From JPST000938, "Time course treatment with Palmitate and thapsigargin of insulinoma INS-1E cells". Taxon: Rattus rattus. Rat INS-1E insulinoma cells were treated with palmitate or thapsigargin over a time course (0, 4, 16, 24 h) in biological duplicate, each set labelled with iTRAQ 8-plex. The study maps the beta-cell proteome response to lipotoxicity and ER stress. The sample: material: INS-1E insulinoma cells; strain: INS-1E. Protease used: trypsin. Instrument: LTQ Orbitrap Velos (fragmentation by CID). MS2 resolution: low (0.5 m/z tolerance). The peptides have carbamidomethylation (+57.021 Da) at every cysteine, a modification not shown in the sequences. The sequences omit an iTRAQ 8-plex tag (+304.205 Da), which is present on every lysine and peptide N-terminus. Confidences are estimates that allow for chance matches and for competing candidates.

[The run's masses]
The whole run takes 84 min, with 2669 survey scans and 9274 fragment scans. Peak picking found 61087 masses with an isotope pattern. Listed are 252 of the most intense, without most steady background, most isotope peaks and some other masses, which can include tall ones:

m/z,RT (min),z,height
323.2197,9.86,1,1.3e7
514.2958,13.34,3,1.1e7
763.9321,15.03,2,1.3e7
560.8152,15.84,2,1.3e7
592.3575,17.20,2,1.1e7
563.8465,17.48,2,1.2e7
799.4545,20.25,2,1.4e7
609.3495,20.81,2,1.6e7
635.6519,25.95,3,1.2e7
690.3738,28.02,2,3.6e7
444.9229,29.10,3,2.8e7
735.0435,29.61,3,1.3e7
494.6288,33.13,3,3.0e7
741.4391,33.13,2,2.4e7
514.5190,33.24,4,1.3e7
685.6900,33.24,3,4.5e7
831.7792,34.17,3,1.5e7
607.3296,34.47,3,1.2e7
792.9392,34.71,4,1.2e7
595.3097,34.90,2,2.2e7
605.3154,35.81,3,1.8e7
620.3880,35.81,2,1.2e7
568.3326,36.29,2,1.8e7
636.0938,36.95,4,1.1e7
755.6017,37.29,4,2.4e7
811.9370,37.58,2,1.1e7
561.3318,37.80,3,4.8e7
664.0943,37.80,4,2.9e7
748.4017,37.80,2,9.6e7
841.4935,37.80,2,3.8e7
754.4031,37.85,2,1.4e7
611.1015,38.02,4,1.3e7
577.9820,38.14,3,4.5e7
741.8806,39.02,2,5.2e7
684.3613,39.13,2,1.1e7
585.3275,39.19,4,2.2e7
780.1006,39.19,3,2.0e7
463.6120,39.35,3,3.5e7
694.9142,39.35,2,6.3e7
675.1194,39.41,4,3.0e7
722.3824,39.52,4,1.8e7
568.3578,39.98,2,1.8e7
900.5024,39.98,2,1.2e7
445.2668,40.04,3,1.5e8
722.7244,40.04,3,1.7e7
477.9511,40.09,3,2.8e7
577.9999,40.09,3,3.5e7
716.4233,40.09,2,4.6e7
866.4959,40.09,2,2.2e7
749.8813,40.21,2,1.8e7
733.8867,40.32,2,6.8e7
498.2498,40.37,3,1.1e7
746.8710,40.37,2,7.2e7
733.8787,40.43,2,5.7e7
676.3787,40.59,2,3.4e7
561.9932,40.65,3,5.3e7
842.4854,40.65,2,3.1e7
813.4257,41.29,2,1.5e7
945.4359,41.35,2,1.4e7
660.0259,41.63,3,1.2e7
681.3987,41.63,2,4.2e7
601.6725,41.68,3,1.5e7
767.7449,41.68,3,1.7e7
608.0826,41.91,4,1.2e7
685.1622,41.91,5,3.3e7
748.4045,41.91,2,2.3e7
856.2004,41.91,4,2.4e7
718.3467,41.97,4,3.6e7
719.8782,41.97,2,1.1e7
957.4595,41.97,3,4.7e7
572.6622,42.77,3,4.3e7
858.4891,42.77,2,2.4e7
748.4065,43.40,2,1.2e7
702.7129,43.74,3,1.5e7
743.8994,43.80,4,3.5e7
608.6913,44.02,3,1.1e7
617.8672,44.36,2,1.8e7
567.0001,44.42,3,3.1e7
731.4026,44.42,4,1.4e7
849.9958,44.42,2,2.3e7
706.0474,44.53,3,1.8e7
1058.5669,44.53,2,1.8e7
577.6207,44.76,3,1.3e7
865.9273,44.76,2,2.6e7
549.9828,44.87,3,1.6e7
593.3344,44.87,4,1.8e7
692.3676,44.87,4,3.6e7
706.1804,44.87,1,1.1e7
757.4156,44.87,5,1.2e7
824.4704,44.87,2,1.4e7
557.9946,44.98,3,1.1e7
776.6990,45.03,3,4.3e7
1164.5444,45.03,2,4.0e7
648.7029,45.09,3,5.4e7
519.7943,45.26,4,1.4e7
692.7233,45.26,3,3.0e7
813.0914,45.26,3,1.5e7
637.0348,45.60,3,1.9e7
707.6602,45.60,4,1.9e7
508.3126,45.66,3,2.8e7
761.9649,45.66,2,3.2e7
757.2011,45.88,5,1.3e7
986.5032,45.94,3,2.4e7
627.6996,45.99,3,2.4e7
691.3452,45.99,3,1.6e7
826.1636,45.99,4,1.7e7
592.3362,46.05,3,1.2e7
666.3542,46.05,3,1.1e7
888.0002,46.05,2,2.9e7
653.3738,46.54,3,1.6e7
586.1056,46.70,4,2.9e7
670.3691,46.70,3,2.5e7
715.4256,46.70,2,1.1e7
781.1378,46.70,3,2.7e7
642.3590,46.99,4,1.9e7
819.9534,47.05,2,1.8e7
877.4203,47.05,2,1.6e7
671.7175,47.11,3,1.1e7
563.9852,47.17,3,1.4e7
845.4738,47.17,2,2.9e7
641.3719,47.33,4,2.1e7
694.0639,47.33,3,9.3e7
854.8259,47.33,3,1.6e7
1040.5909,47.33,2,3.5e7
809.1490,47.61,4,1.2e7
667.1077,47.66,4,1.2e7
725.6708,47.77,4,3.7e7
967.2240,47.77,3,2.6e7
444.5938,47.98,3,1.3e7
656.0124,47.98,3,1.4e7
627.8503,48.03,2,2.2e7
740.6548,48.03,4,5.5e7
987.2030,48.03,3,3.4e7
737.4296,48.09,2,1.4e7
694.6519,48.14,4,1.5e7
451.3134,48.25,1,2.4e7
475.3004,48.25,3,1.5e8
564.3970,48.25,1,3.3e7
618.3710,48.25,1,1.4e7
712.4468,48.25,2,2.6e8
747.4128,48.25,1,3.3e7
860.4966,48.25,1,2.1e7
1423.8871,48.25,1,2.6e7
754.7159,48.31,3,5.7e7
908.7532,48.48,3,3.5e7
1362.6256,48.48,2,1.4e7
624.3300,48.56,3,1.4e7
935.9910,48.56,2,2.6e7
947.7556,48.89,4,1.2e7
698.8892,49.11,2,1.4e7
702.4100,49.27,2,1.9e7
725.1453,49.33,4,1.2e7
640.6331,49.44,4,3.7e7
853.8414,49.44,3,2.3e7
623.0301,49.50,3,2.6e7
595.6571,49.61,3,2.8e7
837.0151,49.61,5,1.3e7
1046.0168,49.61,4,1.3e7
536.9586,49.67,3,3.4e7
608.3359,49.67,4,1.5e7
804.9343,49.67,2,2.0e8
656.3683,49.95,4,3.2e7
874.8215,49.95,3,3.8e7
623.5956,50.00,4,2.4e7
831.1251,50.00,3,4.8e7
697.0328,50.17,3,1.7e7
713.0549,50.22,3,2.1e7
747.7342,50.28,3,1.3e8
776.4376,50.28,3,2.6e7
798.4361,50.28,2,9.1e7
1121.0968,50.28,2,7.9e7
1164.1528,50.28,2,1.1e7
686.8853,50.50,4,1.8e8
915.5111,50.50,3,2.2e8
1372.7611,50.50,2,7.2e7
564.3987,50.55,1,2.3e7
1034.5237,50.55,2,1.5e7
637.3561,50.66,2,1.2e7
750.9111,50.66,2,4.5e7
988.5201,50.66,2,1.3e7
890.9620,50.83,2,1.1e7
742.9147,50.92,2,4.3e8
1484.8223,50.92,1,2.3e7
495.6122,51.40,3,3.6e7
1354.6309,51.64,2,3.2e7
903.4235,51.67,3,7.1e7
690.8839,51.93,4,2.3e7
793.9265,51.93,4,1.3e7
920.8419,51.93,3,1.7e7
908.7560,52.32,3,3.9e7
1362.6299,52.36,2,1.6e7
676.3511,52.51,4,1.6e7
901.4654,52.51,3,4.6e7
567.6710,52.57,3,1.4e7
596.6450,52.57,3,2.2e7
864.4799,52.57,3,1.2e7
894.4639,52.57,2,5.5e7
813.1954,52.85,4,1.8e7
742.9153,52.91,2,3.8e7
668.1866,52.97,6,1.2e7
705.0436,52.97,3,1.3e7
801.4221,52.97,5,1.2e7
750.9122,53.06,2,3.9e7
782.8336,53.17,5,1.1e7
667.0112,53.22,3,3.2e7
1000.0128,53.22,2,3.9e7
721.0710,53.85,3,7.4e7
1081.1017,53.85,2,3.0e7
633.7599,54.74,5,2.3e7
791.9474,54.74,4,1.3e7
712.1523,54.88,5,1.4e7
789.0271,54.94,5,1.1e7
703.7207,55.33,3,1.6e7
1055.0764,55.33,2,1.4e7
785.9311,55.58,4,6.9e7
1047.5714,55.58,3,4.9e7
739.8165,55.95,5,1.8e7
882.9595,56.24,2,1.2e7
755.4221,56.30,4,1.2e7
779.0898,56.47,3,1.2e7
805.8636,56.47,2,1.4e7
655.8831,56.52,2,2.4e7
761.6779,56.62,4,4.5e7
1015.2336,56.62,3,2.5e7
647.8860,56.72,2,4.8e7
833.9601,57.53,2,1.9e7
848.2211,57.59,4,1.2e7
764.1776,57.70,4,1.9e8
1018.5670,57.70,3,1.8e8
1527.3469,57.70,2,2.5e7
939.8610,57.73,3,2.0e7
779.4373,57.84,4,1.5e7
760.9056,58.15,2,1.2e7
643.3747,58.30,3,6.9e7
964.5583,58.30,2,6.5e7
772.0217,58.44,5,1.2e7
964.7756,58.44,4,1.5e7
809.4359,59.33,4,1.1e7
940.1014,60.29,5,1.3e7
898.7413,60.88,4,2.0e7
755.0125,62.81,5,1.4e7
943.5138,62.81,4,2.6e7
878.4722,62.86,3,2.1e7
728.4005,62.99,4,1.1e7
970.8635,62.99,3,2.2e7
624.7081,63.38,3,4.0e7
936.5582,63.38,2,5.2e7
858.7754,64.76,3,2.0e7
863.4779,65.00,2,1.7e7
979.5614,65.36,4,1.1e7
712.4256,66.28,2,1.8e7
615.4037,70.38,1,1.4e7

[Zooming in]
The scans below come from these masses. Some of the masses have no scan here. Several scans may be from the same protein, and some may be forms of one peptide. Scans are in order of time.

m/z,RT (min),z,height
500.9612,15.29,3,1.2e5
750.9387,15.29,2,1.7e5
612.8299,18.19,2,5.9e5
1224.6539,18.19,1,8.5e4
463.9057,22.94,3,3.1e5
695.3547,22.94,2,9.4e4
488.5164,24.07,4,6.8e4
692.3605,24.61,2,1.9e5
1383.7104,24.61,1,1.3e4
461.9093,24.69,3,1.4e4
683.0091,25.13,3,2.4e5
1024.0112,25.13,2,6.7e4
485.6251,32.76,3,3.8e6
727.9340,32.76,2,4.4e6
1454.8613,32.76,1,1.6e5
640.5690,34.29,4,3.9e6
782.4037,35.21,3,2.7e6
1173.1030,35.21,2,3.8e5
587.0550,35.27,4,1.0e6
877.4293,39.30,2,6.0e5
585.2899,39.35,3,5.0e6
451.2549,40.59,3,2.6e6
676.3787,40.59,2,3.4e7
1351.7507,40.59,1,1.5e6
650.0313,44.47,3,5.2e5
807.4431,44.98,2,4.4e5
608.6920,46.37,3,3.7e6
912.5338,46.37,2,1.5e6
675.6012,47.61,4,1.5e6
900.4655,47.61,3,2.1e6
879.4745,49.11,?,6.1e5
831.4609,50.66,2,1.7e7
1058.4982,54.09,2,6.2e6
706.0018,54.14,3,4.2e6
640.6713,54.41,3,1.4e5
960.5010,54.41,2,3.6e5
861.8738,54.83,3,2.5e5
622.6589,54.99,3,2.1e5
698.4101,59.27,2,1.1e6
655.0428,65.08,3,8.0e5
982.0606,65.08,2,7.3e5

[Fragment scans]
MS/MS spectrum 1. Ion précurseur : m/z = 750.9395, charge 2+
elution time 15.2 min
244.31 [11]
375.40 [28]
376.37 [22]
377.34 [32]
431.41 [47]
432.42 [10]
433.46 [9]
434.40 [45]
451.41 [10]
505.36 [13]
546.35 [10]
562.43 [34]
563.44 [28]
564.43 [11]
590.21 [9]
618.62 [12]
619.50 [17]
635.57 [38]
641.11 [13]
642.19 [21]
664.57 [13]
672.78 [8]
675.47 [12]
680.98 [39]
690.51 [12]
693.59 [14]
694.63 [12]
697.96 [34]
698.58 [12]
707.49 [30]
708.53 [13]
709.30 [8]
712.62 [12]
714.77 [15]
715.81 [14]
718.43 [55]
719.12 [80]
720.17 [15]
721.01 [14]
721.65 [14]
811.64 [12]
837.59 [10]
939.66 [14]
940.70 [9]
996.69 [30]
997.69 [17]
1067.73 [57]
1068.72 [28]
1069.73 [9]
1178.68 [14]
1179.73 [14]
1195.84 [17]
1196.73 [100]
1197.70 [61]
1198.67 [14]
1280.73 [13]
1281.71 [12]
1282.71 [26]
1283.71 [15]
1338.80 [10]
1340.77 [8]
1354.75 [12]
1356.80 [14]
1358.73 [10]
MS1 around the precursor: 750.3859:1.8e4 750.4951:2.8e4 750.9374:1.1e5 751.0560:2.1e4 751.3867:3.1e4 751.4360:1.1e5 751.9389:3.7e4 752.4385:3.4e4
Proposed peptide: EAGGAFGKR
Est. probability: 98%
Interpreted peaks:
y8: 1067.73
b1: 434.40
b3: 562.43
y7: 996.69
y8 M+1: 1068.72
b4: 619.50
y7 M+1: 997.69
y6: 939.66
b2: 505.36
y3: 664.57
b5: 690.51
y4: 811.64
b6: 837.59
y6 M+1: 940.70

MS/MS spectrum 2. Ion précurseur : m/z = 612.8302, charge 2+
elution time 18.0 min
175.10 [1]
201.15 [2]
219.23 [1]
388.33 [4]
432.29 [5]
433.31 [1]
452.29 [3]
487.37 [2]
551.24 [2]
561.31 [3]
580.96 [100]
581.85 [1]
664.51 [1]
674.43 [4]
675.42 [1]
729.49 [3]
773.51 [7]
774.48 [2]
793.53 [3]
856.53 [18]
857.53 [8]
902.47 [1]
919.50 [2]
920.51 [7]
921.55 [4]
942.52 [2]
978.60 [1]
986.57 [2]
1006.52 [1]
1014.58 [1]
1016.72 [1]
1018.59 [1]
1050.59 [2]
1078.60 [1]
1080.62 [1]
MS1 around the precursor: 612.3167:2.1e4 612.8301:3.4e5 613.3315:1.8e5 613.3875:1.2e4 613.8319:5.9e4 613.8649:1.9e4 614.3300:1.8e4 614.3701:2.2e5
Proposed peptide: M[+15.9949]VLEQER
Est. probability: 90%
Interpreted peaks:
y6: 773.51
y3: 432.29
y5: 674.43
b5: 921.55
b1: 452.29
y4: 561.31
b4: 793.53
y6 M+1: 774.48
b6: 1050.59
y3 M+1: 433.31
y5 M+1: 675.42

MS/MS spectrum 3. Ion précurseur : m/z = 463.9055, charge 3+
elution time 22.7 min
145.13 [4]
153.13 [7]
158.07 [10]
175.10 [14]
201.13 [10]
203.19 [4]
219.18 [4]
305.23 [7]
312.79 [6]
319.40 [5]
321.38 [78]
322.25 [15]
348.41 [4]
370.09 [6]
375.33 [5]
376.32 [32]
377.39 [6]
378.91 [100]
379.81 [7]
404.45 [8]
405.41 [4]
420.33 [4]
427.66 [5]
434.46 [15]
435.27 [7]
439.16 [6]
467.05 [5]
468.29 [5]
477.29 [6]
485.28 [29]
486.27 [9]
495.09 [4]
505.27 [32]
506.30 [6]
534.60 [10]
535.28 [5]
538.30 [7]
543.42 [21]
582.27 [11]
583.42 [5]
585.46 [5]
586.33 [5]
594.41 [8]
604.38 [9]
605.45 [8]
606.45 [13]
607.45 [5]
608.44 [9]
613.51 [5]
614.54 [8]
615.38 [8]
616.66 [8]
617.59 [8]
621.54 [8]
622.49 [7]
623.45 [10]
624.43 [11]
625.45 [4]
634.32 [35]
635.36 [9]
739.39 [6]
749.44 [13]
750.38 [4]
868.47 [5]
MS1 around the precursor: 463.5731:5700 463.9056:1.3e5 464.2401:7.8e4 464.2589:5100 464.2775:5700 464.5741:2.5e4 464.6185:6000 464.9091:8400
Proposed peptide: AEEDRYFR
Est. probability: 99%
Interpreted peaks:
y5++: 378.91
y4++: 321.38
b3: 634.32
b2: 505.27
b1: 376.32
y3: 485.28
y6-H2O++: 434.46
y2: 322.25
y1: 175.10
b4: 749.44
a3: 606.45
y1-NH3: 158.07
b6++: 534.60
y3 M+1: 486.27
b3 M+1: 635.36
b7++: 608.44
y2-NH3: 305.23
a2: 477.29
y5-NH3: 739.39
b1 M+1: 377.39
b2 M+1: 506.30
b4++: 375.33
y6-NH3: 868.47
b4 M+1: 750.38

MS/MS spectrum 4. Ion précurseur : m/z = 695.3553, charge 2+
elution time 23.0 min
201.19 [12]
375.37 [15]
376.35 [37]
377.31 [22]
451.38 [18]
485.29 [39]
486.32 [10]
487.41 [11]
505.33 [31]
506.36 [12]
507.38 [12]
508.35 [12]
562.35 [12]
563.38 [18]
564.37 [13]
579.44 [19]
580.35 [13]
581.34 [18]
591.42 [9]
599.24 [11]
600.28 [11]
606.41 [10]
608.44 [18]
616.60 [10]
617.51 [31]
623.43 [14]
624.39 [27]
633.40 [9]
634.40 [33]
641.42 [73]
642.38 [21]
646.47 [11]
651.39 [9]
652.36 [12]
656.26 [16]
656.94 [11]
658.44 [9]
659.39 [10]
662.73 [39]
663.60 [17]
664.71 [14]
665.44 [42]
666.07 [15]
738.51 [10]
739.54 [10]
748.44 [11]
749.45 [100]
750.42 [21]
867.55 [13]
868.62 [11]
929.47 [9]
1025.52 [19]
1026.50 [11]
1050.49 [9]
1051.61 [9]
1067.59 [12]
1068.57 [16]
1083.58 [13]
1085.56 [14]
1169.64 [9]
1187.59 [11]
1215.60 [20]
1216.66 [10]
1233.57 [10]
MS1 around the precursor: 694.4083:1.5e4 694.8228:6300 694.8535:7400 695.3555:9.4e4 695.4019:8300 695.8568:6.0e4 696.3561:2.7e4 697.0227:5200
Same neutral mass as scan 3, in a different charge state and at about the same time. Shared peaks include that scan's b1, b2, b3, b4 and y3.
Proposed peptide: AEEDRYFR
Est. probability: 99%
Interpreted peaks:
b4: 749.45
y4: 641.42
y3: 485.29
b1: 376.35
b3: 634.40
b2: 505.33
y4-NH3: 624.39
b4 M+1: 750.42
y4 M+1: 642.38
b7: 1215.60
b6: 1068.57
b2 M+1: 506.36
b2-H2O: 487.41
a3: 606.41
y3 M+1: 486.32
b7 M+1: 1216.66
b6-NH3: 1051.61
b6-H2O: 1050.49

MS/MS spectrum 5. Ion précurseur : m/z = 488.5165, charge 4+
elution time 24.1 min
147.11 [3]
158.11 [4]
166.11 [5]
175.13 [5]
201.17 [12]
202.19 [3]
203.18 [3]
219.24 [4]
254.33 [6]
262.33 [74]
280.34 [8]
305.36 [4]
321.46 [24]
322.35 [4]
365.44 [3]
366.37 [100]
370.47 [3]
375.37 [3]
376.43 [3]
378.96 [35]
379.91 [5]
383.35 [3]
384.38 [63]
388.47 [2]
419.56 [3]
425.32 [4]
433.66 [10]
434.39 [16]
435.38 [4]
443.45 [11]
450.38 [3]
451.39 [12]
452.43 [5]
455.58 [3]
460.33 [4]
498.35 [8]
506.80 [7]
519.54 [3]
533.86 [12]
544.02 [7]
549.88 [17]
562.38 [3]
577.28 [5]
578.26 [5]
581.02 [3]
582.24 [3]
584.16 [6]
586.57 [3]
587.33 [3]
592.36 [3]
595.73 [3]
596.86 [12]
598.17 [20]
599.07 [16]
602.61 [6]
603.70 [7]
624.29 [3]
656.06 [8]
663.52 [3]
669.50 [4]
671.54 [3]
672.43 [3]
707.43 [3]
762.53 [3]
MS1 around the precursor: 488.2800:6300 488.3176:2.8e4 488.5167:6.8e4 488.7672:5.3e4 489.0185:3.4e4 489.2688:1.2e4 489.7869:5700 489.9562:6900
Proposed peptide: no confident match

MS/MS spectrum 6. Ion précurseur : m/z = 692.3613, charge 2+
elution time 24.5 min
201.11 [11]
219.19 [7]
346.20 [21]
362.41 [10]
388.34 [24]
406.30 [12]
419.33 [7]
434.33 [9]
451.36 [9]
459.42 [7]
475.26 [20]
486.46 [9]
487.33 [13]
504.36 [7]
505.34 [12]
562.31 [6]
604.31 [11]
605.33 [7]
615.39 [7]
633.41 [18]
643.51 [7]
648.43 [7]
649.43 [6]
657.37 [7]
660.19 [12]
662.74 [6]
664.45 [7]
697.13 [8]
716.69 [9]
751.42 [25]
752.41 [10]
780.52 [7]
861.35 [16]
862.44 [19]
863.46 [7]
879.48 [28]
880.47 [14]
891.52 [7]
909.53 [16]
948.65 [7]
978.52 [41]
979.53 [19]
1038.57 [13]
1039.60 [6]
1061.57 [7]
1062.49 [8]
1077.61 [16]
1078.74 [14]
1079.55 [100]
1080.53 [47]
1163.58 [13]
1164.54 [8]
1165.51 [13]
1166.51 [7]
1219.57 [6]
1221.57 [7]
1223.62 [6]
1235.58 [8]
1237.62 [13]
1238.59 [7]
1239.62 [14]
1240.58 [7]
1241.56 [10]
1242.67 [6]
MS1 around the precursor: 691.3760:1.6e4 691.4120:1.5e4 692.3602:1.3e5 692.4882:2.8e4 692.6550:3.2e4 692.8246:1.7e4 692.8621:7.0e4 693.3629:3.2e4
Proposed peptide: TVQFEENGR
Est. probability: 99%
Interpreted peaks:
y8: 978.52
y7: 879.48
y6: 751.42
y3: 346.20
y4: 475.26
y8 M+1: 979.53
y7-NH3: 862.44
b3: 633.41
y7-H2O: 861.35
b5: 909.53
y7 M+1: 880.47
b6: 1038.57
b2-H2O: 487.33
b2: 505.34
b1: 406.30
y5: 604.31
y6 M+1: 752.41
b3-H2O: 615.39
b5-H2O: 891.52
b4: 780.52
y7-NH3 M+1: 863.46
b6 M+1: 1039.60

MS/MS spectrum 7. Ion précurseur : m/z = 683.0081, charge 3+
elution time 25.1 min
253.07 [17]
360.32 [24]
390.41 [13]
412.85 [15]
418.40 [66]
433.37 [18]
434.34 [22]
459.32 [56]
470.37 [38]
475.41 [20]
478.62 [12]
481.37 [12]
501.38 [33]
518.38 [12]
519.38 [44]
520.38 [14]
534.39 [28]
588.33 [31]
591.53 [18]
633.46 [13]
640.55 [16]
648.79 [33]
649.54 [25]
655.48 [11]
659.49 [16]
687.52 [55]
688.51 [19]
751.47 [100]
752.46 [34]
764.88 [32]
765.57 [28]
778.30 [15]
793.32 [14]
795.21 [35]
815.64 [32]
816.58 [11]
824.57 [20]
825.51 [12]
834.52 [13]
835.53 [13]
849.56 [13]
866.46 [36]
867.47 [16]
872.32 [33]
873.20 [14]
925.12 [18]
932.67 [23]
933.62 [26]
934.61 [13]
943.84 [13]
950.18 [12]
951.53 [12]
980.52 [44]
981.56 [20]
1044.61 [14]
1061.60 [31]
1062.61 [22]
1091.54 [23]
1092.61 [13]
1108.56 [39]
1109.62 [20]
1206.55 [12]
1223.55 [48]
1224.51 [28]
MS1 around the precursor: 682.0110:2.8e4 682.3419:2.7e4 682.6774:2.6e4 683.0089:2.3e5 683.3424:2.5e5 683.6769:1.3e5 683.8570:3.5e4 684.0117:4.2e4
Proposed peptide: ITPAHDQNDYEVGQR
Est. probability: 99%
Interpreted peaks:
y6: 751.47
b1: 418.40
y4: 459.32
b4: 687.52
y10: 1223.55
y8: 980.52
b2: 519.38
y9: 1108.56
b6++: 470.37
y7: 866.46
b11++: 795.21
y6 M+1: 752.46
b9++: 648.79
b2-H2O: 501.38
y14++: 815.64
y13++: 764.88
y5: 588.33
b7++: 534.39
y10 M+1: 1224.51
y3: 360.32
y9-NH3: 1091.54
y9 M+1: 1109.62
y8 M+1: 981.56
b5: 824.57
b4 M+1: 688.51
b8++: 591.53
a4: 659.49
y7 M+1: 867.47
b5++: 412.85
b2 M+1: 520.38
y9-NH3 M+1: 1092.61
a1: 390.41
b5 M+1: 825.51
y10-NH3: 1206.55

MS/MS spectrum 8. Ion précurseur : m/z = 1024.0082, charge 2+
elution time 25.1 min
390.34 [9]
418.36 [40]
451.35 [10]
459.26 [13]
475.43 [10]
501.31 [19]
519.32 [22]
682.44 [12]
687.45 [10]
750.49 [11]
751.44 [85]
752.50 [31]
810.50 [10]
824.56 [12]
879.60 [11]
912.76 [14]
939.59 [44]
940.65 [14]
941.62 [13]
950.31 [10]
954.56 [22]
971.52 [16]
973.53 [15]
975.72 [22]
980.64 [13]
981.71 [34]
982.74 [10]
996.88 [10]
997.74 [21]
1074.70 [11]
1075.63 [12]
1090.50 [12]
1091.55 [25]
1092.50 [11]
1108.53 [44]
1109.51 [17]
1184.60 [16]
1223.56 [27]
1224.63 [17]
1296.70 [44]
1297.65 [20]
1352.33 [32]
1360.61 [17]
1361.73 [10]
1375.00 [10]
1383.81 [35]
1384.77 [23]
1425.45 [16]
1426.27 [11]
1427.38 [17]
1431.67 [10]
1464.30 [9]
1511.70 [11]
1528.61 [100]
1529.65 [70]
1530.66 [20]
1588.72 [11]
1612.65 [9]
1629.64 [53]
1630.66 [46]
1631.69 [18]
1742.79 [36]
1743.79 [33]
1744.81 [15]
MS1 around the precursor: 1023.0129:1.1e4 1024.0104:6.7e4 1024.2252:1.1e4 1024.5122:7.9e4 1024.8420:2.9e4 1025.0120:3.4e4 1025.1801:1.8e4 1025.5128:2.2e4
Same neutral mass as scan 7, in a different charge state and at about the same time. Recurring here: that scan's b1, b2, b4, b5, y4, y6, y9 and y10.
Proposed peptide: ITPAHDQNDYEVGQR
Est. probability: 99%
Interpreted peaks:
y13: 1528.61
y6: 751.44
y13 M+1: 1529.65
y14: 1629.64
y14 M+1: 1630.66
b6: 939.59
y9: 1108.53
b9: 1296.70
b1: 418.36
y6 M+1: 752.50
y10: 1223.56
y9-NH3: 1091.55
b2: 519.32
b9 M+1: 1297.65
b2-H2O: 501.31
y10 M+1: 1224.63
y11: 1360.61
y9 M+1: 1109.51
b6 M+1: 940.65
y4: 459.26
y9-H2O: 1090.50
b5: 824.56
b11: 1588.72
y9-NH3 M+1: 1092.50
y13-NH3: 1511.70
y12: 1431.67
b4: 687.45
y11 M+1: 1361.73
a1: 390.34

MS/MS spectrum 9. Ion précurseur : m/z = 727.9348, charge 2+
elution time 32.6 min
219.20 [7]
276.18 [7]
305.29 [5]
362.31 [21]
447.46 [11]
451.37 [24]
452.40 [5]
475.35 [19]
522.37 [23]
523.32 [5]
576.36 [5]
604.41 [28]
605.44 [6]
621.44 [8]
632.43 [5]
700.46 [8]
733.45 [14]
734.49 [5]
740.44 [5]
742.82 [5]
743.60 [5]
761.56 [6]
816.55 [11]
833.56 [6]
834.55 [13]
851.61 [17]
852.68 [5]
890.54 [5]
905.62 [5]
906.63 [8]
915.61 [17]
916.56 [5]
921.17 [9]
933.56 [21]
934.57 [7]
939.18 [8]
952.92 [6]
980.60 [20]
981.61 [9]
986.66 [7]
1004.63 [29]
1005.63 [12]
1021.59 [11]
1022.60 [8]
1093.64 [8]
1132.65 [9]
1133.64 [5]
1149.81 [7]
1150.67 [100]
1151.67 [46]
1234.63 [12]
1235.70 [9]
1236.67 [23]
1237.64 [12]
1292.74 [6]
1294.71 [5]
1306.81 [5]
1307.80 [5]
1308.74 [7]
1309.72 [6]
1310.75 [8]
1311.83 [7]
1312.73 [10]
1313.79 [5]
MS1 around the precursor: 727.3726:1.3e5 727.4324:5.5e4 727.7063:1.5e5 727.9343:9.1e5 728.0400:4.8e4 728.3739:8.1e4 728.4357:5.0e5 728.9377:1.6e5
Proposed peptide: GLEETVAK
Est. probability: 99%
Interpreted peaks:
b7: 1004.63
b3: 604.41
y1: 451.37
y2: 522.37
b6: 933.56
b1: 362.31
y6: 980.60
b2: 475.35
b6-H2O: 915.61
y5: 851.61
b4: 733.45
b5 or y5-NH3: 834.55
b7 M+1: 1005.63
a2: 447.46
b5-H2O: 816.55
y6 M+1: 981.61
y7: 1093.64
y3: 621.44
b6 M+1: 934.57
b7-H2O: 986.66
y5-H2O: 833.56
b3 M+1: 605.44
y5 M+1: 852.68
a3: 576.36
y1 M+1: 452.40
b4 M+1: 734.49
a6: 905.62
y2 M+1: 523.32

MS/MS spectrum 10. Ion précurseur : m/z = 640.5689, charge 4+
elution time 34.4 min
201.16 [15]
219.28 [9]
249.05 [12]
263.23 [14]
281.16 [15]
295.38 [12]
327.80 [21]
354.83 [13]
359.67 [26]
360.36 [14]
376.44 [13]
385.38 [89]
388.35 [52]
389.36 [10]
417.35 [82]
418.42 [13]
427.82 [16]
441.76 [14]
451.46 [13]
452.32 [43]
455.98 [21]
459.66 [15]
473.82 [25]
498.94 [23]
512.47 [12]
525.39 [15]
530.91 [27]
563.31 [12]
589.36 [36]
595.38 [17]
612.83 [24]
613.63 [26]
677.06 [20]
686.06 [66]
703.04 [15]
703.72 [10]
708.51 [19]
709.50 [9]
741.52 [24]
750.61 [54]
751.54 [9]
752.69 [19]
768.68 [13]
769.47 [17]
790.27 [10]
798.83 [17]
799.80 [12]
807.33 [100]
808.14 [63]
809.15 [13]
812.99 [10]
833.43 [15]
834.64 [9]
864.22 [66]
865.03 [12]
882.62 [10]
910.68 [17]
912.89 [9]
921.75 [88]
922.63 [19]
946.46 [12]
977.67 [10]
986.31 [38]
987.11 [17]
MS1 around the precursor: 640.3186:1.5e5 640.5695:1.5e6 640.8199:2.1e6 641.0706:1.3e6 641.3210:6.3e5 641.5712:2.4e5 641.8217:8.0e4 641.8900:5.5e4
Proposed peptide: M[+15.9949]HEDINEEW[+31.9898]ISDKTR
Est. probability: 80%
Runners-up: MH[+15.9949]EDINEEW[+31.9898]ISDKTR 5%
Interpreted peaks under the best match:
y10++: 807.33
y12++: 921.75
b4++: 417.35
y11++: 864.22
y8++: 686.06
y9++: 750.61
b1: 452.32
y13++: 986.31
b2: 589.36
b6++: 530.91
b3++: 359.67
b5++: 473.82
y5++: 455.98
y3: 708.51
b7++: 595.38
y5: 910.68
b4: 833.43
b2++: 295.38
b5: 946.46
y6++: 512.47
y3 M+1: 709.50

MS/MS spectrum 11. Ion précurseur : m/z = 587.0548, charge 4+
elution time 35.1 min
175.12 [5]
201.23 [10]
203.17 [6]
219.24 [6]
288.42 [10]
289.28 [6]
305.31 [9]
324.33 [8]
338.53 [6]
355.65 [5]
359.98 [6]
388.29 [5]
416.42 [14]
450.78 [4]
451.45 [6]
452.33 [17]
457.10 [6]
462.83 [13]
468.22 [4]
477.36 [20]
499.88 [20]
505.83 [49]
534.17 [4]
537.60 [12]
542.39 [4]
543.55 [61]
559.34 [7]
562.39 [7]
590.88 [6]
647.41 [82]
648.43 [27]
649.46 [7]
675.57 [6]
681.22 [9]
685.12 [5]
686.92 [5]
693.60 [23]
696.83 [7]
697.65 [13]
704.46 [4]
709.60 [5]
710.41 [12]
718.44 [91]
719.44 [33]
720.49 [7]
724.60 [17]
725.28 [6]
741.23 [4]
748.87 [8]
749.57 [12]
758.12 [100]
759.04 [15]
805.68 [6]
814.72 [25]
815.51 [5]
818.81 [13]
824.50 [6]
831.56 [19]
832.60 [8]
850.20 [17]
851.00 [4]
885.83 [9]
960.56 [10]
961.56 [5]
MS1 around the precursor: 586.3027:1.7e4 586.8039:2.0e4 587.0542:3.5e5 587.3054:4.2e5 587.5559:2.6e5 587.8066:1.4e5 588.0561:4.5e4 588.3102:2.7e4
Proposed peptide: M[+15.9949]EENEKELAACQLR
Est. probability: 99%
Interpreted peaks:
b7++: 758.12
y6: 718.44
y5: 647.41
y6 M+1: 719.44
y5 M+1: 648.43
b8++: 814.72
b6++: 693.60
b5++: 477.36
y7: 831.56
b1: 452.33
b9++: 850.20
y3 or y7++: 416.42
y11++: 818.81
b3: 710.41
y8: 960.56
y2: 288.42
b10++: 885.83
b7-H2O++: 748.87
y5++: 324.33
y7 M+1: 832.60
y4-NH3: 559.34
b4: 824.50
y1: 175.12
y8 M+1: 961.56

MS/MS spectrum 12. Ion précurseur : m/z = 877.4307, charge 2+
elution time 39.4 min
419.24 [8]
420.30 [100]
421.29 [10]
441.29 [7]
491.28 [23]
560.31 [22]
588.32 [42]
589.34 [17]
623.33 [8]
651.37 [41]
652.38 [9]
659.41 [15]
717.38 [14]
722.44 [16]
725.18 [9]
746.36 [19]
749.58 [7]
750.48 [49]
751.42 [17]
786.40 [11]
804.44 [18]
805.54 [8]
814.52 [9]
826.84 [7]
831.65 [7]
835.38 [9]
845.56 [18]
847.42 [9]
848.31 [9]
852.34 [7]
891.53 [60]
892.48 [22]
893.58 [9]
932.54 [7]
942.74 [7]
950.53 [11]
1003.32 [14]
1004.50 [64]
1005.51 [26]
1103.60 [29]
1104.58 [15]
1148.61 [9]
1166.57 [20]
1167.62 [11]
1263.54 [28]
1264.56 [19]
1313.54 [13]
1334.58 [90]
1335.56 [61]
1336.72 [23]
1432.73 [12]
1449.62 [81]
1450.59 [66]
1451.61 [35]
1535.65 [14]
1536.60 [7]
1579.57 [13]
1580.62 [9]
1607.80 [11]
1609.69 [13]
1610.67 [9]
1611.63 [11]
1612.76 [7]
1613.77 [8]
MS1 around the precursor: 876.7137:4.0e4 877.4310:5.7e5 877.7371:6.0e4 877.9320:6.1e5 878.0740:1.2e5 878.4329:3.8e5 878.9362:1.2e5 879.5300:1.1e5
Proposed peptide: DACVISSEFHER
Est. probability: 99%
Interpreted peaks:
b1: 420.30
y11: 1334.58
y8: 1004.50
y11 M+1: 1335.56
y7: 891.53
b4: 750.48
y4: 588.32
b3: 651.37
y9: 1103.60
y10: 1263.54
y8 M+1: 1005.51
b2: 491.28
y7 M+1: 892.48
b8: 1166.57
y10 M+1: 1264.56
b5-H2O: 845.56
y6: 804.44
b4 M+1: 751.42
y4 M+1: 589.34
a4: 722.44
y9 M+1: 1104.58
y5: 717.38
b9: 1313.54
b10-H2O: 1432.73
y6-H2O: 786.40
b6: 950.53
b8 M+1: 1167.62
b1 M+1: 421.29
b8-H2O: 1148.61
b3 M+1: 652.38
y6 M+1: 805.54
a3: 623.33
y3: 441.29
b6-H2O: 932.54

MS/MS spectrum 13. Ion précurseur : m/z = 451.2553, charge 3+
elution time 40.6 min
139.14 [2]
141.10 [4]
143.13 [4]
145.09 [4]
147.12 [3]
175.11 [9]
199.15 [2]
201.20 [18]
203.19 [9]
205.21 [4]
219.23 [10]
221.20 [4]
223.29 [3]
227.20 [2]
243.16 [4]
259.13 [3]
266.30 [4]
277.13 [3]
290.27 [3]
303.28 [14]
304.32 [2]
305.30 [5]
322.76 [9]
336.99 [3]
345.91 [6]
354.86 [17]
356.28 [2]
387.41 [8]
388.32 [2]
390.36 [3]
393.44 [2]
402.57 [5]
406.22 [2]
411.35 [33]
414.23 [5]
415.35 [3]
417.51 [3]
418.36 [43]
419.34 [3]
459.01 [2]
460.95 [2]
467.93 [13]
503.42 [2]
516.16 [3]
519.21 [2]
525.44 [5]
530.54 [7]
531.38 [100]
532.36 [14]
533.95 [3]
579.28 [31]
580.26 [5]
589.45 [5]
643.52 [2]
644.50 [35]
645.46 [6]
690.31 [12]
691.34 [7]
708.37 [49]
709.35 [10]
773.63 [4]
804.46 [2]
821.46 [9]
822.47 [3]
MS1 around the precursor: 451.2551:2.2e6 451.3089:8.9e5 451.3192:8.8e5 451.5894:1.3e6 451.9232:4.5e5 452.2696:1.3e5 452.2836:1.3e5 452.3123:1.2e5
Proposed peptide: LLIEM[+15.9949]EQR
Est. probability: 99%
Interpreted peaks:
b2: 531.38
y5: 708.37
b1: 418.36
b3: 644.50
y6++: 411.35
y4: 579.28
y5++: 354.86
y2: 303.28
b2 M+1: 532.36
y7++: 467.93
y5-H2O: 690.31
y5 M+1: 709.35
b3++: 322.76
y6: 821.46
y1: 175.11
b3 M+1: 645.46
y4 M+1: 580.26
b7++: 589.45
y3-H2O: 414.23
b4: 773.63
b1 M+1: 419.34
y4++: 290.27
a1: 390.36
y6 M+1: 822.47
a2: 503.42

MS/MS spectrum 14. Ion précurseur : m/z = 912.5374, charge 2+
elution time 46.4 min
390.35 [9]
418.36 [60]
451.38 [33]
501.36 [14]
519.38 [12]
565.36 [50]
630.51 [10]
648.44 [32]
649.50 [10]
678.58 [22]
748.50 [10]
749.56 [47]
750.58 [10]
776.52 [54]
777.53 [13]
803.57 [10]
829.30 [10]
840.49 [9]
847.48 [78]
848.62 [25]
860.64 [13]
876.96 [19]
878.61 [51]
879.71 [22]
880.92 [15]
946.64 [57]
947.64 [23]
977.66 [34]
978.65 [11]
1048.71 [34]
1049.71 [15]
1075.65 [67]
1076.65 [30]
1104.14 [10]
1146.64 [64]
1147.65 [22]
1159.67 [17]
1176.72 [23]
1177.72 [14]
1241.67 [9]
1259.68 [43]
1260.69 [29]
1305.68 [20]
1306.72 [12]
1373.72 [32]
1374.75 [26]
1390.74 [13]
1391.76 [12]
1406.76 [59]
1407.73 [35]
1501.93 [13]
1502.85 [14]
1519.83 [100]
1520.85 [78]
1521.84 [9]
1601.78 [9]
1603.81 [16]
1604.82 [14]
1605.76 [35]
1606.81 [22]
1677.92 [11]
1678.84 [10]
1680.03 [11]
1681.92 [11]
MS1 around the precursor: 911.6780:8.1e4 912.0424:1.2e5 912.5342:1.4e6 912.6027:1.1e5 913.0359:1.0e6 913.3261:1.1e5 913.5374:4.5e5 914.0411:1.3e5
Proposed peptide: LTEQAVEAINK
Est. probability: 99%
Interpreted peaks:
b5: 847.48
b7: 1075.65
b8: 1146.64
b1: 418.36
y10: 1406.76
b6: 946.64
b4: 776.52
y5: 878.61
y2: 565.36
y4: 749.56
b9: 1259.68
y10 M+1: 1407.73
y6: 977.66
y7: 1048.71
y1: 451.38
b3: 648.44
b10: 1373.72
b7 M+1: 1076.65
b9 M+1: 1260.69
b10 M+1: 1374.75
b5 M+1: 848.62
y8: 1176.72
b6 M+1: 947.64
y5 M+1: 879.71
y3: 678.58
b8 M+1: 1147.65
y9: 1305.68
y8-NH3: 1159.67
y7 M+1: 1049.71
b2-H2O: 501.36
y8 M+1: 1177.72
b4 M+1: 777.53
y5-H2O: 860.64
y9 M+1: 1306.72
b2: 519.38
y6 M+1: 978.65
y4 M+1: 750.58
a4: 748.50
b3 M+1: 649.50
b3-H2O: 630.51
a1: 390.35
b9-H2O: 1241.67

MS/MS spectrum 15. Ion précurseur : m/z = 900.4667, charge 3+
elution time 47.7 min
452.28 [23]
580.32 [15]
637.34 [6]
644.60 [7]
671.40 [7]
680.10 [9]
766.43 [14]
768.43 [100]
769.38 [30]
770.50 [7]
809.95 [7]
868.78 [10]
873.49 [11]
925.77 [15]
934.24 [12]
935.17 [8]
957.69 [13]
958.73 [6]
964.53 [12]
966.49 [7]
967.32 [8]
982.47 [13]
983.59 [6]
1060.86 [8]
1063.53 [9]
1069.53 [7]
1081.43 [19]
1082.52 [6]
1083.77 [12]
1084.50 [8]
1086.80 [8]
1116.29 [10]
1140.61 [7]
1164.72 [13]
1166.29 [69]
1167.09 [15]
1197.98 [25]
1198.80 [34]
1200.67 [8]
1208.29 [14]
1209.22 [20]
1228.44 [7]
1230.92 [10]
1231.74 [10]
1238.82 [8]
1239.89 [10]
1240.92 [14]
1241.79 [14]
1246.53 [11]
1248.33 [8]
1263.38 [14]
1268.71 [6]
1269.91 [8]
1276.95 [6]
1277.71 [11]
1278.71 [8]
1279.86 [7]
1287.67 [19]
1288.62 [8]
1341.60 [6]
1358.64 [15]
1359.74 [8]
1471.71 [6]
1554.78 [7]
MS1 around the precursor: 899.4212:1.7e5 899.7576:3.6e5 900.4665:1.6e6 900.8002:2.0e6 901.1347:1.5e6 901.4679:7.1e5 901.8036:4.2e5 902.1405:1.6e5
Proposed peptide: FQGEDTVM[+15.9949]IASKPYAFDR
Est. probability: 99%
Interpreted peaks:
y6: 768.43
y6 M+1: 769.38
b1: 452.28
y8: 1287.67
b7: 1081.43
y9: 1358.64
b2: 580.32
b4: 766.43
b17++: 1263.38
b12-H2O++: 957.69
b6: 982.47
b6-H2O: 964.53
y9++: 680.10
b7-H2O: 1063.53
y14++: 967.32
y9 M+1: 1359.74
y8 M+1: 1288.62
y7: 1200.67
b12++: 966.49
b8: 1228.44
y11++: 809.95
y10: 1471.71
b7 M+1: 1082.52
b6 M+1: 983.59
b9: 1341.60
b3: 637.34

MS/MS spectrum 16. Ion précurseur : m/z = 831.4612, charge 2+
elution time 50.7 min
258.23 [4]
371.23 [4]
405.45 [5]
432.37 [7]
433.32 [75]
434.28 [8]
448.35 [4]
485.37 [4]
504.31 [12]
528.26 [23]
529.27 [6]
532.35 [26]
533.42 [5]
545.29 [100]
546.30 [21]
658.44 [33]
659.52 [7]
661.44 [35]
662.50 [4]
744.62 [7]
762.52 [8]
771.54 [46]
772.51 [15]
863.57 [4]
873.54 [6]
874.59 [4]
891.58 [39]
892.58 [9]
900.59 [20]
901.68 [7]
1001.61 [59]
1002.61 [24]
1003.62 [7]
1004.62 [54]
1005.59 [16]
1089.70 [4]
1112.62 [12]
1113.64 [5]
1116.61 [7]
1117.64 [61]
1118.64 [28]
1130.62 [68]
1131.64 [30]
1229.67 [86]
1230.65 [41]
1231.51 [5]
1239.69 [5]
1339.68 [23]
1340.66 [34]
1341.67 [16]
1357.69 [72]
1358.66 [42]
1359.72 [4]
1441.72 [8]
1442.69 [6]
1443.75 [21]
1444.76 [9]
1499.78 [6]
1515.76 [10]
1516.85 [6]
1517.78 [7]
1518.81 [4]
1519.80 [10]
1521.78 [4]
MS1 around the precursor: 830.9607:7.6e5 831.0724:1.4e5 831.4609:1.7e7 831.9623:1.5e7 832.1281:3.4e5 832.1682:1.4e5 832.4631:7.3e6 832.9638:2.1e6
Proposed peptide: QVETELLPCLR
Est. probability: 99%
Interpreted peaks:
y4: 545.29
y10: 1229.67
b1: 433.32
y9: 1130.62
b7: 1117.64
y8: 1001.61
b6: 1004.62
y6: 771.54
y10 M+1: 1230.65
b5: 891.58
b3: 661.44
y5: 658.44
y9 M+1: 1131.64
b7 M+1: 1118.64
b2: 532.35
y8 M+1: 1002.61
y4-NH3: 528.26
y4 M+1: 546.30
y7: 900.59
b6 M+1: 1005.59
y6 M+1: 772.51
y9-H2O: 1112.62
a2: 504.31
b5 M+1: 892.58
b1 M+1: 434.28
b4: 762.52
y5 M+1: 659.52
y7 M+1: 901.68
b4-H2O: 744.62
y4-NH3 M+1: 529.27
b5-H2O: 873.54
b2 M+1: 533.42
a1: 405.45
a5: 863.57
b3 M+1: 662.50
a7: 1089.70
y3: 448.35

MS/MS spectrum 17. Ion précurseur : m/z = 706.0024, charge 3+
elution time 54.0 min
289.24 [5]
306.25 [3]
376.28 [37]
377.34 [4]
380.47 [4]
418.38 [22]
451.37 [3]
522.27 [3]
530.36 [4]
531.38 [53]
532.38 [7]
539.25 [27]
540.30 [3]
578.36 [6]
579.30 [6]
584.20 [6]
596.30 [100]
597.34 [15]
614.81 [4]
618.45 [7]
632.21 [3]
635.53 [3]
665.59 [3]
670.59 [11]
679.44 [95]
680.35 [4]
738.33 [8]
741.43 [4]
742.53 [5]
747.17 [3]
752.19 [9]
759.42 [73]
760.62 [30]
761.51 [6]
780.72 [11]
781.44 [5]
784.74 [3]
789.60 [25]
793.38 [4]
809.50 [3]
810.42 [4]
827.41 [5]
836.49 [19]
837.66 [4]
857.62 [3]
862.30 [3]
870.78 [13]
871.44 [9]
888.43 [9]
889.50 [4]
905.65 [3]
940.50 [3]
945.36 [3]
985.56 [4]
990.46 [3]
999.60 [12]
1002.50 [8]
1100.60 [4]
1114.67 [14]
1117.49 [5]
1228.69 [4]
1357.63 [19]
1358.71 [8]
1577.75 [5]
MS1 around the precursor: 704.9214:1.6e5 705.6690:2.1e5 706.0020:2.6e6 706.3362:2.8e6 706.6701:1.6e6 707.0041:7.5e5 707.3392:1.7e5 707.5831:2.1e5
Proposed peptide: LISW[+31.9898]YDNEYGYSNR
Est. probability: 90%
Interpreted peaks:
y5: 596.30
b8++: 679.44
y6: 759.42
b2: 531.38
y3: 376.28
y4: 539.25
b10++: 789.60
b1: 418.38
b4: 836.49
b8: 1357.63
y5 M+1: 597.34
b6: 1114.67
b11++: 870.78
b5: 999.60
b8-H2O++: 670.59
b10-H2O++: 780.72
b9-H2O++: 752.19
y7: 888.43
y8: 1002.50
b8 M+1: 1358.71
b3: 618.45
b2 M+1: 532.38
y5-NH3: 579.30
y5-H2O: 578.36
y2: 289.24
y9: 1117.49
b10: 1577.75
y12++: 793.38
b7++: 614.81
y3 M+1: 377.34
b4 M+1: 837.66
y7 M+1: 889.50
b7: 1228.69
y4 M+1: 540.30
b12-H2O++: 905.65
y4-NH3: 522.27

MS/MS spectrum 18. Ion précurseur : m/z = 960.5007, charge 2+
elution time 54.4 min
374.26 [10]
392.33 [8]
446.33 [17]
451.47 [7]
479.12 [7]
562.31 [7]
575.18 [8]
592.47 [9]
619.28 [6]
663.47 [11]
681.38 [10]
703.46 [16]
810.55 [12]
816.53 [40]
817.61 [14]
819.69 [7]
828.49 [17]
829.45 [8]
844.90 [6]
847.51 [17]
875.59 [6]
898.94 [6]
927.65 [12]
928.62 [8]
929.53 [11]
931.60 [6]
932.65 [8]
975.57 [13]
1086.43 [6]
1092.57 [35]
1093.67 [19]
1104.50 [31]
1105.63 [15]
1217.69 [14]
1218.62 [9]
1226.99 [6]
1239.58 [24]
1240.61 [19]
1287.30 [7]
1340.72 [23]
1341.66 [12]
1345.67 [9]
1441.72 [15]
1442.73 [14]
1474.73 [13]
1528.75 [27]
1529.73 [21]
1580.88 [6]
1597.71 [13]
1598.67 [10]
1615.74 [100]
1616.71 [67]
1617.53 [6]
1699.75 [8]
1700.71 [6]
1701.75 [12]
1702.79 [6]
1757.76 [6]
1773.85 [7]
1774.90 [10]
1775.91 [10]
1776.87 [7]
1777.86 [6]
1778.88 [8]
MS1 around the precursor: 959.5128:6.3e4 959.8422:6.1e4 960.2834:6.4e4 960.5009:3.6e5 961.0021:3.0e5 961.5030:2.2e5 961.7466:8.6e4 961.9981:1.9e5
Proposed peptide: SSTTFFELQESIAR
Est. probability: 99%
Interpreted peaks:
y7: 816.53
y9: 1092.57
b7: 1104.50
y13: 1528.75
y10: 1239.58
y11: 1340.72
y13 M+1: 1529.73
y10 M+1: 1240.61
y9 M+1: 1093.67
y4: 446.33
b5: 828.49
y6: 703.46
y12: 1441.72
b7 M+1: 1105.63
b8: 1217.69
y12 M+1: 1442.73
y7 M+1: 817.61
b6: 975.57
b10: 1474.73
b5-H2O: 810.55
y11 M+1: 1341.66
b4-H2O: 663.47
b4: 681.38
b9: 1345.67
b8 M+1: 1218.62
b1: 392.33
b5 M+1: 829.45
a2: 451.47
b3-H2O: 562.31
b7-H2O: 1086.43

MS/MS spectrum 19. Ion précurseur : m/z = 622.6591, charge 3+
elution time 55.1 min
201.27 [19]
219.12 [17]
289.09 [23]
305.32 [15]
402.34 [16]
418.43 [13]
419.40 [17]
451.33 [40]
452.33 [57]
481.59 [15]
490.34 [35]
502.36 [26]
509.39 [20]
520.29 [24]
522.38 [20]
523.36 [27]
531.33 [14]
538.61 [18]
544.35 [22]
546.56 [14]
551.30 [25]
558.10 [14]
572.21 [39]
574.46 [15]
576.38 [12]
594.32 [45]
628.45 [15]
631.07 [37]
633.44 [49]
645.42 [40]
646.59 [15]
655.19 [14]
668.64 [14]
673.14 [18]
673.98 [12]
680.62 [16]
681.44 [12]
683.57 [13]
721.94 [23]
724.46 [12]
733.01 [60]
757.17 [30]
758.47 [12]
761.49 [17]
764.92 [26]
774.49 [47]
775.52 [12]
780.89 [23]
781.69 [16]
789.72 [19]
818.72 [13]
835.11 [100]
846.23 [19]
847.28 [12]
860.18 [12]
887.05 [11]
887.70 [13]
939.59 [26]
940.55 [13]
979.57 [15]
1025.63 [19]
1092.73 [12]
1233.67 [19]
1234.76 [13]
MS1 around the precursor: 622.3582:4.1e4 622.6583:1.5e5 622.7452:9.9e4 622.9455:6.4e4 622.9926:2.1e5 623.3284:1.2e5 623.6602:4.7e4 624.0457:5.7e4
Proposed peptide: NTIQW[+31.9898]LENELNR
Est. probability: 90%
Interpreted peaks:
b9++: 733.01
b3: 633.44
y6: 774.49
y5: 645.42
b5++: 490.34
b2-H2O: 502.36
b2: 520.29
y2: 289.09
y9: 1233.67
b10++: 789.72
b4: 761.49
b1: 419.40
y3: 402.34
y5 M+1: 646.59
b5: 979.57
b8++: 668.64
y4: 531.33
y9 M+1: 1234.76
y7: 887.70
y6 M+1: 775.52
b6: 1092.73

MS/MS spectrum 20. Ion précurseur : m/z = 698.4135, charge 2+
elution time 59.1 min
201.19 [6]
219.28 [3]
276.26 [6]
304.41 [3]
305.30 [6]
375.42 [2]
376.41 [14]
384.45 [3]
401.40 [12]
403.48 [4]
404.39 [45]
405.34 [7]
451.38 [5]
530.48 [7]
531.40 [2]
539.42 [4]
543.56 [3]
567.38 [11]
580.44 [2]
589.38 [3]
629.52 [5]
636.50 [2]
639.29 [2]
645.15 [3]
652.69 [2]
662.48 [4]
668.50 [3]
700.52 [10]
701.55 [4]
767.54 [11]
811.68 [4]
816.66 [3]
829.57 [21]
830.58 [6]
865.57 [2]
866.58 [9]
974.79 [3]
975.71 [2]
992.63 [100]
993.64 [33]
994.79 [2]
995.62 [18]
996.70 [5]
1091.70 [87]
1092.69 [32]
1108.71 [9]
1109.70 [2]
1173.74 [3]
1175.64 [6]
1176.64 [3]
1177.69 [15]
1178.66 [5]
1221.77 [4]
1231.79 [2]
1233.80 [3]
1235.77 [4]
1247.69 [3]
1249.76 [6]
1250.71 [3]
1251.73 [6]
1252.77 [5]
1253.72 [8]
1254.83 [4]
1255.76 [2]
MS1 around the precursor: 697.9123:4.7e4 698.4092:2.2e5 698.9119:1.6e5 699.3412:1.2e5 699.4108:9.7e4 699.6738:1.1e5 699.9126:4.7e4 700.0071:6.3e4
Proposed peptide: VYEAVELLR
Est. probability: 99%
Interpreted peaks:
y8: 992.63
b1: 404.39
y8 M+1: 993.64
y7: 829.57
b6: 995.62
a1: 376.41
y3: 401.40
b2: 567.38
b4: 767.54
y6: 700.52
b7: 1108.71
b5: 866.58
y4: 530.48
b1 M+1: 405.34
y7 M+1: 830.58
b6 M+1: 996.70
y5: 629.52
a2: 539.42
y6 M+1: 701.55
b8: 1221.77
a3: 668.50
y4 M+1: 531.40
b7 M+1: 1109.70

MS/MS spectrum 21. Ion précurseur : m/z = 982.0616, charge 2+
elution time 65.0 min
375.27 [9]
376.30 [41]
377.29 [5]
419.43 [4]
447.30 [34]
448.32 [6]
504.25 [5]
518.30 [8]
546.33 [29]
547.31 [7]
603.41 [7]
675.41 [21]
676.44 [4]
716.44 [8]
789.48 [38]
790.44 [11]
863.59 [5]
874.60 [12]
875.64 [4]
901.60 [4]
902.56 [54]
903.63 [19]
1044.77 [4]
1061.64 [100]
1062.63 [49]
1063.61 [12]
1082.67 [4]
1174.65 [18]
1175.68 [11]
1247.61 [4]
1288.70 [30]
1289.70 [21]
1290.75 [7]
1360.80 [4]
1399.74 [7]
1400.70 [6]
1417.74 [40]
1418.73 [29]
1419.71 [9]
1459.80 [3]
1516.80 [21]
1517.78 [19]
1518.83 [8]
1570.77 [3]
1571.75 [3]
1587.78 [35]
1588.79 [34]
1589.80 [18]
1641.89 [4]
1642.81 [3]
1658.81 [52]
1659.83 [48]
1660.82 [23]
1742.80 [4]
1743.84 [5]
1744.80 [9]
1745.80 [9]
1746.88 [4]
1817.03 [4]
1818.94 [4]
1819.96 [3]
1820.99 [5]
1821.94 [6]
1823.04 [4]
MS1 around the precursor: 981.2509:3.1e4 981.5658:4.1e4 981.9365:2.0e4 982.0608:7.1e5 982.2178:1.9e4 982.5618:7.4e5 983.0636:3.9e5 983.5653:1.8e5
Proposed peptide: AAVENLPTFLVELSR
Est. probability: 99%
Interpreted peaks:
y9: 1061.64
b6: 902.56
y9 M+1: 1062.63
b1: 376.30
y12: 1417.74
b5: 789.48
y14: 1587.78
b2: 447.30
y11: 1288.70
b3: 546.33
y12 M+1: 1418.73
y11 M+1: 1289.70
b4: 675.41
y13: 1516.80
b6 M+1: 903.63
y13 M+1: 1517.78
y10: 1174.65
a6: 874.60
b5 M+1: 790.44
y10 M+1: 1175.68
y3: 375.27
y6: 716.44
a3: 518.30
y5: 603.41
b3 M+1: 547.31
y12-H2O: 1399.74
b2 M+1: 448.32
y4: 504.25
y7: 863.59
b1 M+1: 377.29
b8-H2O: 1082.67
b9: 1247.61
b10: 1360.80
b4 M+1: 676.44
b11: 1459.80

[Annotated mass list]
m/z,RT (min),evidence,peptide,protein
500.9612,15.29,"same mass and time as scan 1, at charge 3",EAGGAFGKR,Atp5if1
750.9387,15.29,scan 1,EAGGAFGKR,Atp5if1
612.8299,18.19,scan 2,M[+15.9949]VLEQER,Kif5b
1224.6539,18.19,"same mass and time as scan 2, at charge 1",M[+15.9949]VLEQER,Kif5b
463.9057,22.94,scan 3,AEEDRYFR,Atp5if1
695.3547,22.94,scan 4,AEEDRYFR,Atp5if1
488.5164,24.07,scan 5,unassigned,-
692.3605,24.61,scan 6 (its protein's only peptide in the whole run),TVQFEENGR,Cct3 (rests on one peptide)
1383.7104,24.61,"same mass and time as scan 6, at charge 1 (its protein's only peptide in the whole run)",TVQFEENGR,Cct3 (rests on one peptide)
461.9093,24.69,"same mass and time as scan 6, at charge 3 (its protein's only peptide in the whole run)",TVQFEENGR,Cct3 (rests on one peptide)
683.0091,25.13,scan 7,ITPAHDQNDYEVGQR,Vars1
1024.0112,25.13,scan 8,ITPAHDQNDYEVGQR,Vars1
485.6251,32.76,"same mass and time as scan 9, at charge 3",GLEETVAK,Kif5b
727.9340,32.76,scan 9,GLEETVAK,Kif5b
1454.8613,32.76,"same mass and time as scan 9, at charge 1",GLEETVAK,Kif5b
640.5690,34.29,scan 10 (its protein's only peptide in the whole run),M[+15.9949]HEDINEEW[+31.9898]ISDKTR (site uncertain),Ndufs1 (rests on one peptide)
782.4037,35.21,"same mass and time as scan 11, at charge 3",M[+15.9949]EENEKELAACQLR,Kif5b
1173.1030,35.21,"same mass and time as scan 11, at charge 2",M[+15.9949]EENEKELAACQLR,Kif5b
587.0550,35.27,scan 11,M[+15.9949]EENEKELAACQLR,Kif5b
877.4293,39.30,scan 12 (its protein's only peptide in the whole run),DACVISSEFHER,Tm9sf2 (rests on one peptide)
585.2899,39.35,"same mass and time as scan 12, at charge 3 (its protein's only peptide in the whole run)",DACVISSEFHER,Tm9sf2 (rests on one peptide)
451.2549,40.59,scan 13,LLIEM[+15.9949]EQR,Ckb
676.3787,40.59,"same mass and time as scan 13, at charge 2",LLIEM[+15.9949]EQR,Ckb
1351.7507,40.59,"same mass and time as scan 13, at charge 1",LLIEM[+15.9949]EQR,Ckb
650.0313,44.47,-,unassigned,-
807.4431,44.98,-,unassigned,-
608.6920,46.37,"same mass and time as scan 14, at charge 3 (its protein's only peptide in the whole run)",LTEQAVEAINK,Cpped1 (rests on one peptide)
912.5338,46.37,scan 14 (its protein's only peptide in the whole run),LTEQAVEAINK,Cpped1 (rests on one peptide)
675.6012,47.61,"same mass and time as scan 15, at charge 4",FQGEDTVM[+15.9949]IASKPYAFDR,Kif5b
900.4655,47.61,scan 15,FQGEDTVM[+15.9949]IASKPYAFDR,Kif5b
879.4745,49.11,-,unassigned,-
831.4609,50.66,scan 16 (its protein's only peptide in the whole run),QVETELLPCLR,Akr7a2 (rests on one peptide)
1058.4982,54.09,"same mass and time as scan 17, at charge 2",LISW[+31.9898]YDNEYGYSNR,Gapdh
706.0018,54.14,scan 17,LISW[+31.9898]YDNEYGYSNR,Gapdh
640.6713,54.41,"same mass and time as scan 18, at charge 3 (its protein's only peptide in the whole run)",SSTTFFELQESIAR,Vcpip1 (rests on one peptide)
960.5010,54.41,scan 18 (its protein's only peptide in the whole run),SSTTFFELQESIAR,Vcpip1 (rests on one peptide)
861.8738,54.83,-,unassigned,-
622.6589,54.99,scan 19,NTIQW[+31.9898]LENELNR,Kif5b
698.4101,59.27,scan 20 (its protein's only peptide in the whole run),VYEAVELLR,Gemin5 (rests on one peptide)
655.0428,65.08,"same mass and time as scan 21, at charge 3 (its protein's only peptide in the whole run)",AAVENLPTFLVELSR,Kpnb1 (rests on one peptide)
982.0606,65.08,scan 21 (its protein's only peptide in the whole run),AAVENLPTFLVELSR,Kpnb1 (rests on one peptide)

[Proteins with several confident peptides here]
- Scans 1, 3 and 4: 2 peptides of ATPase inhibitor, mitochondrial (Atp5if1, Q03344, Rattus norvegicus). These scans cover residues 42-50 and 53-60 of its 107 residues.
- Scans 2, 9, 11, 15 and 19: 5 peptides of Kinesin-1 heavy chain (Kif5b, Q2PQA9, Rattus norvegicus). These scans cover residues 33-50, 356-367, 622-635, 740-746 and 784-791 of its 963 residues.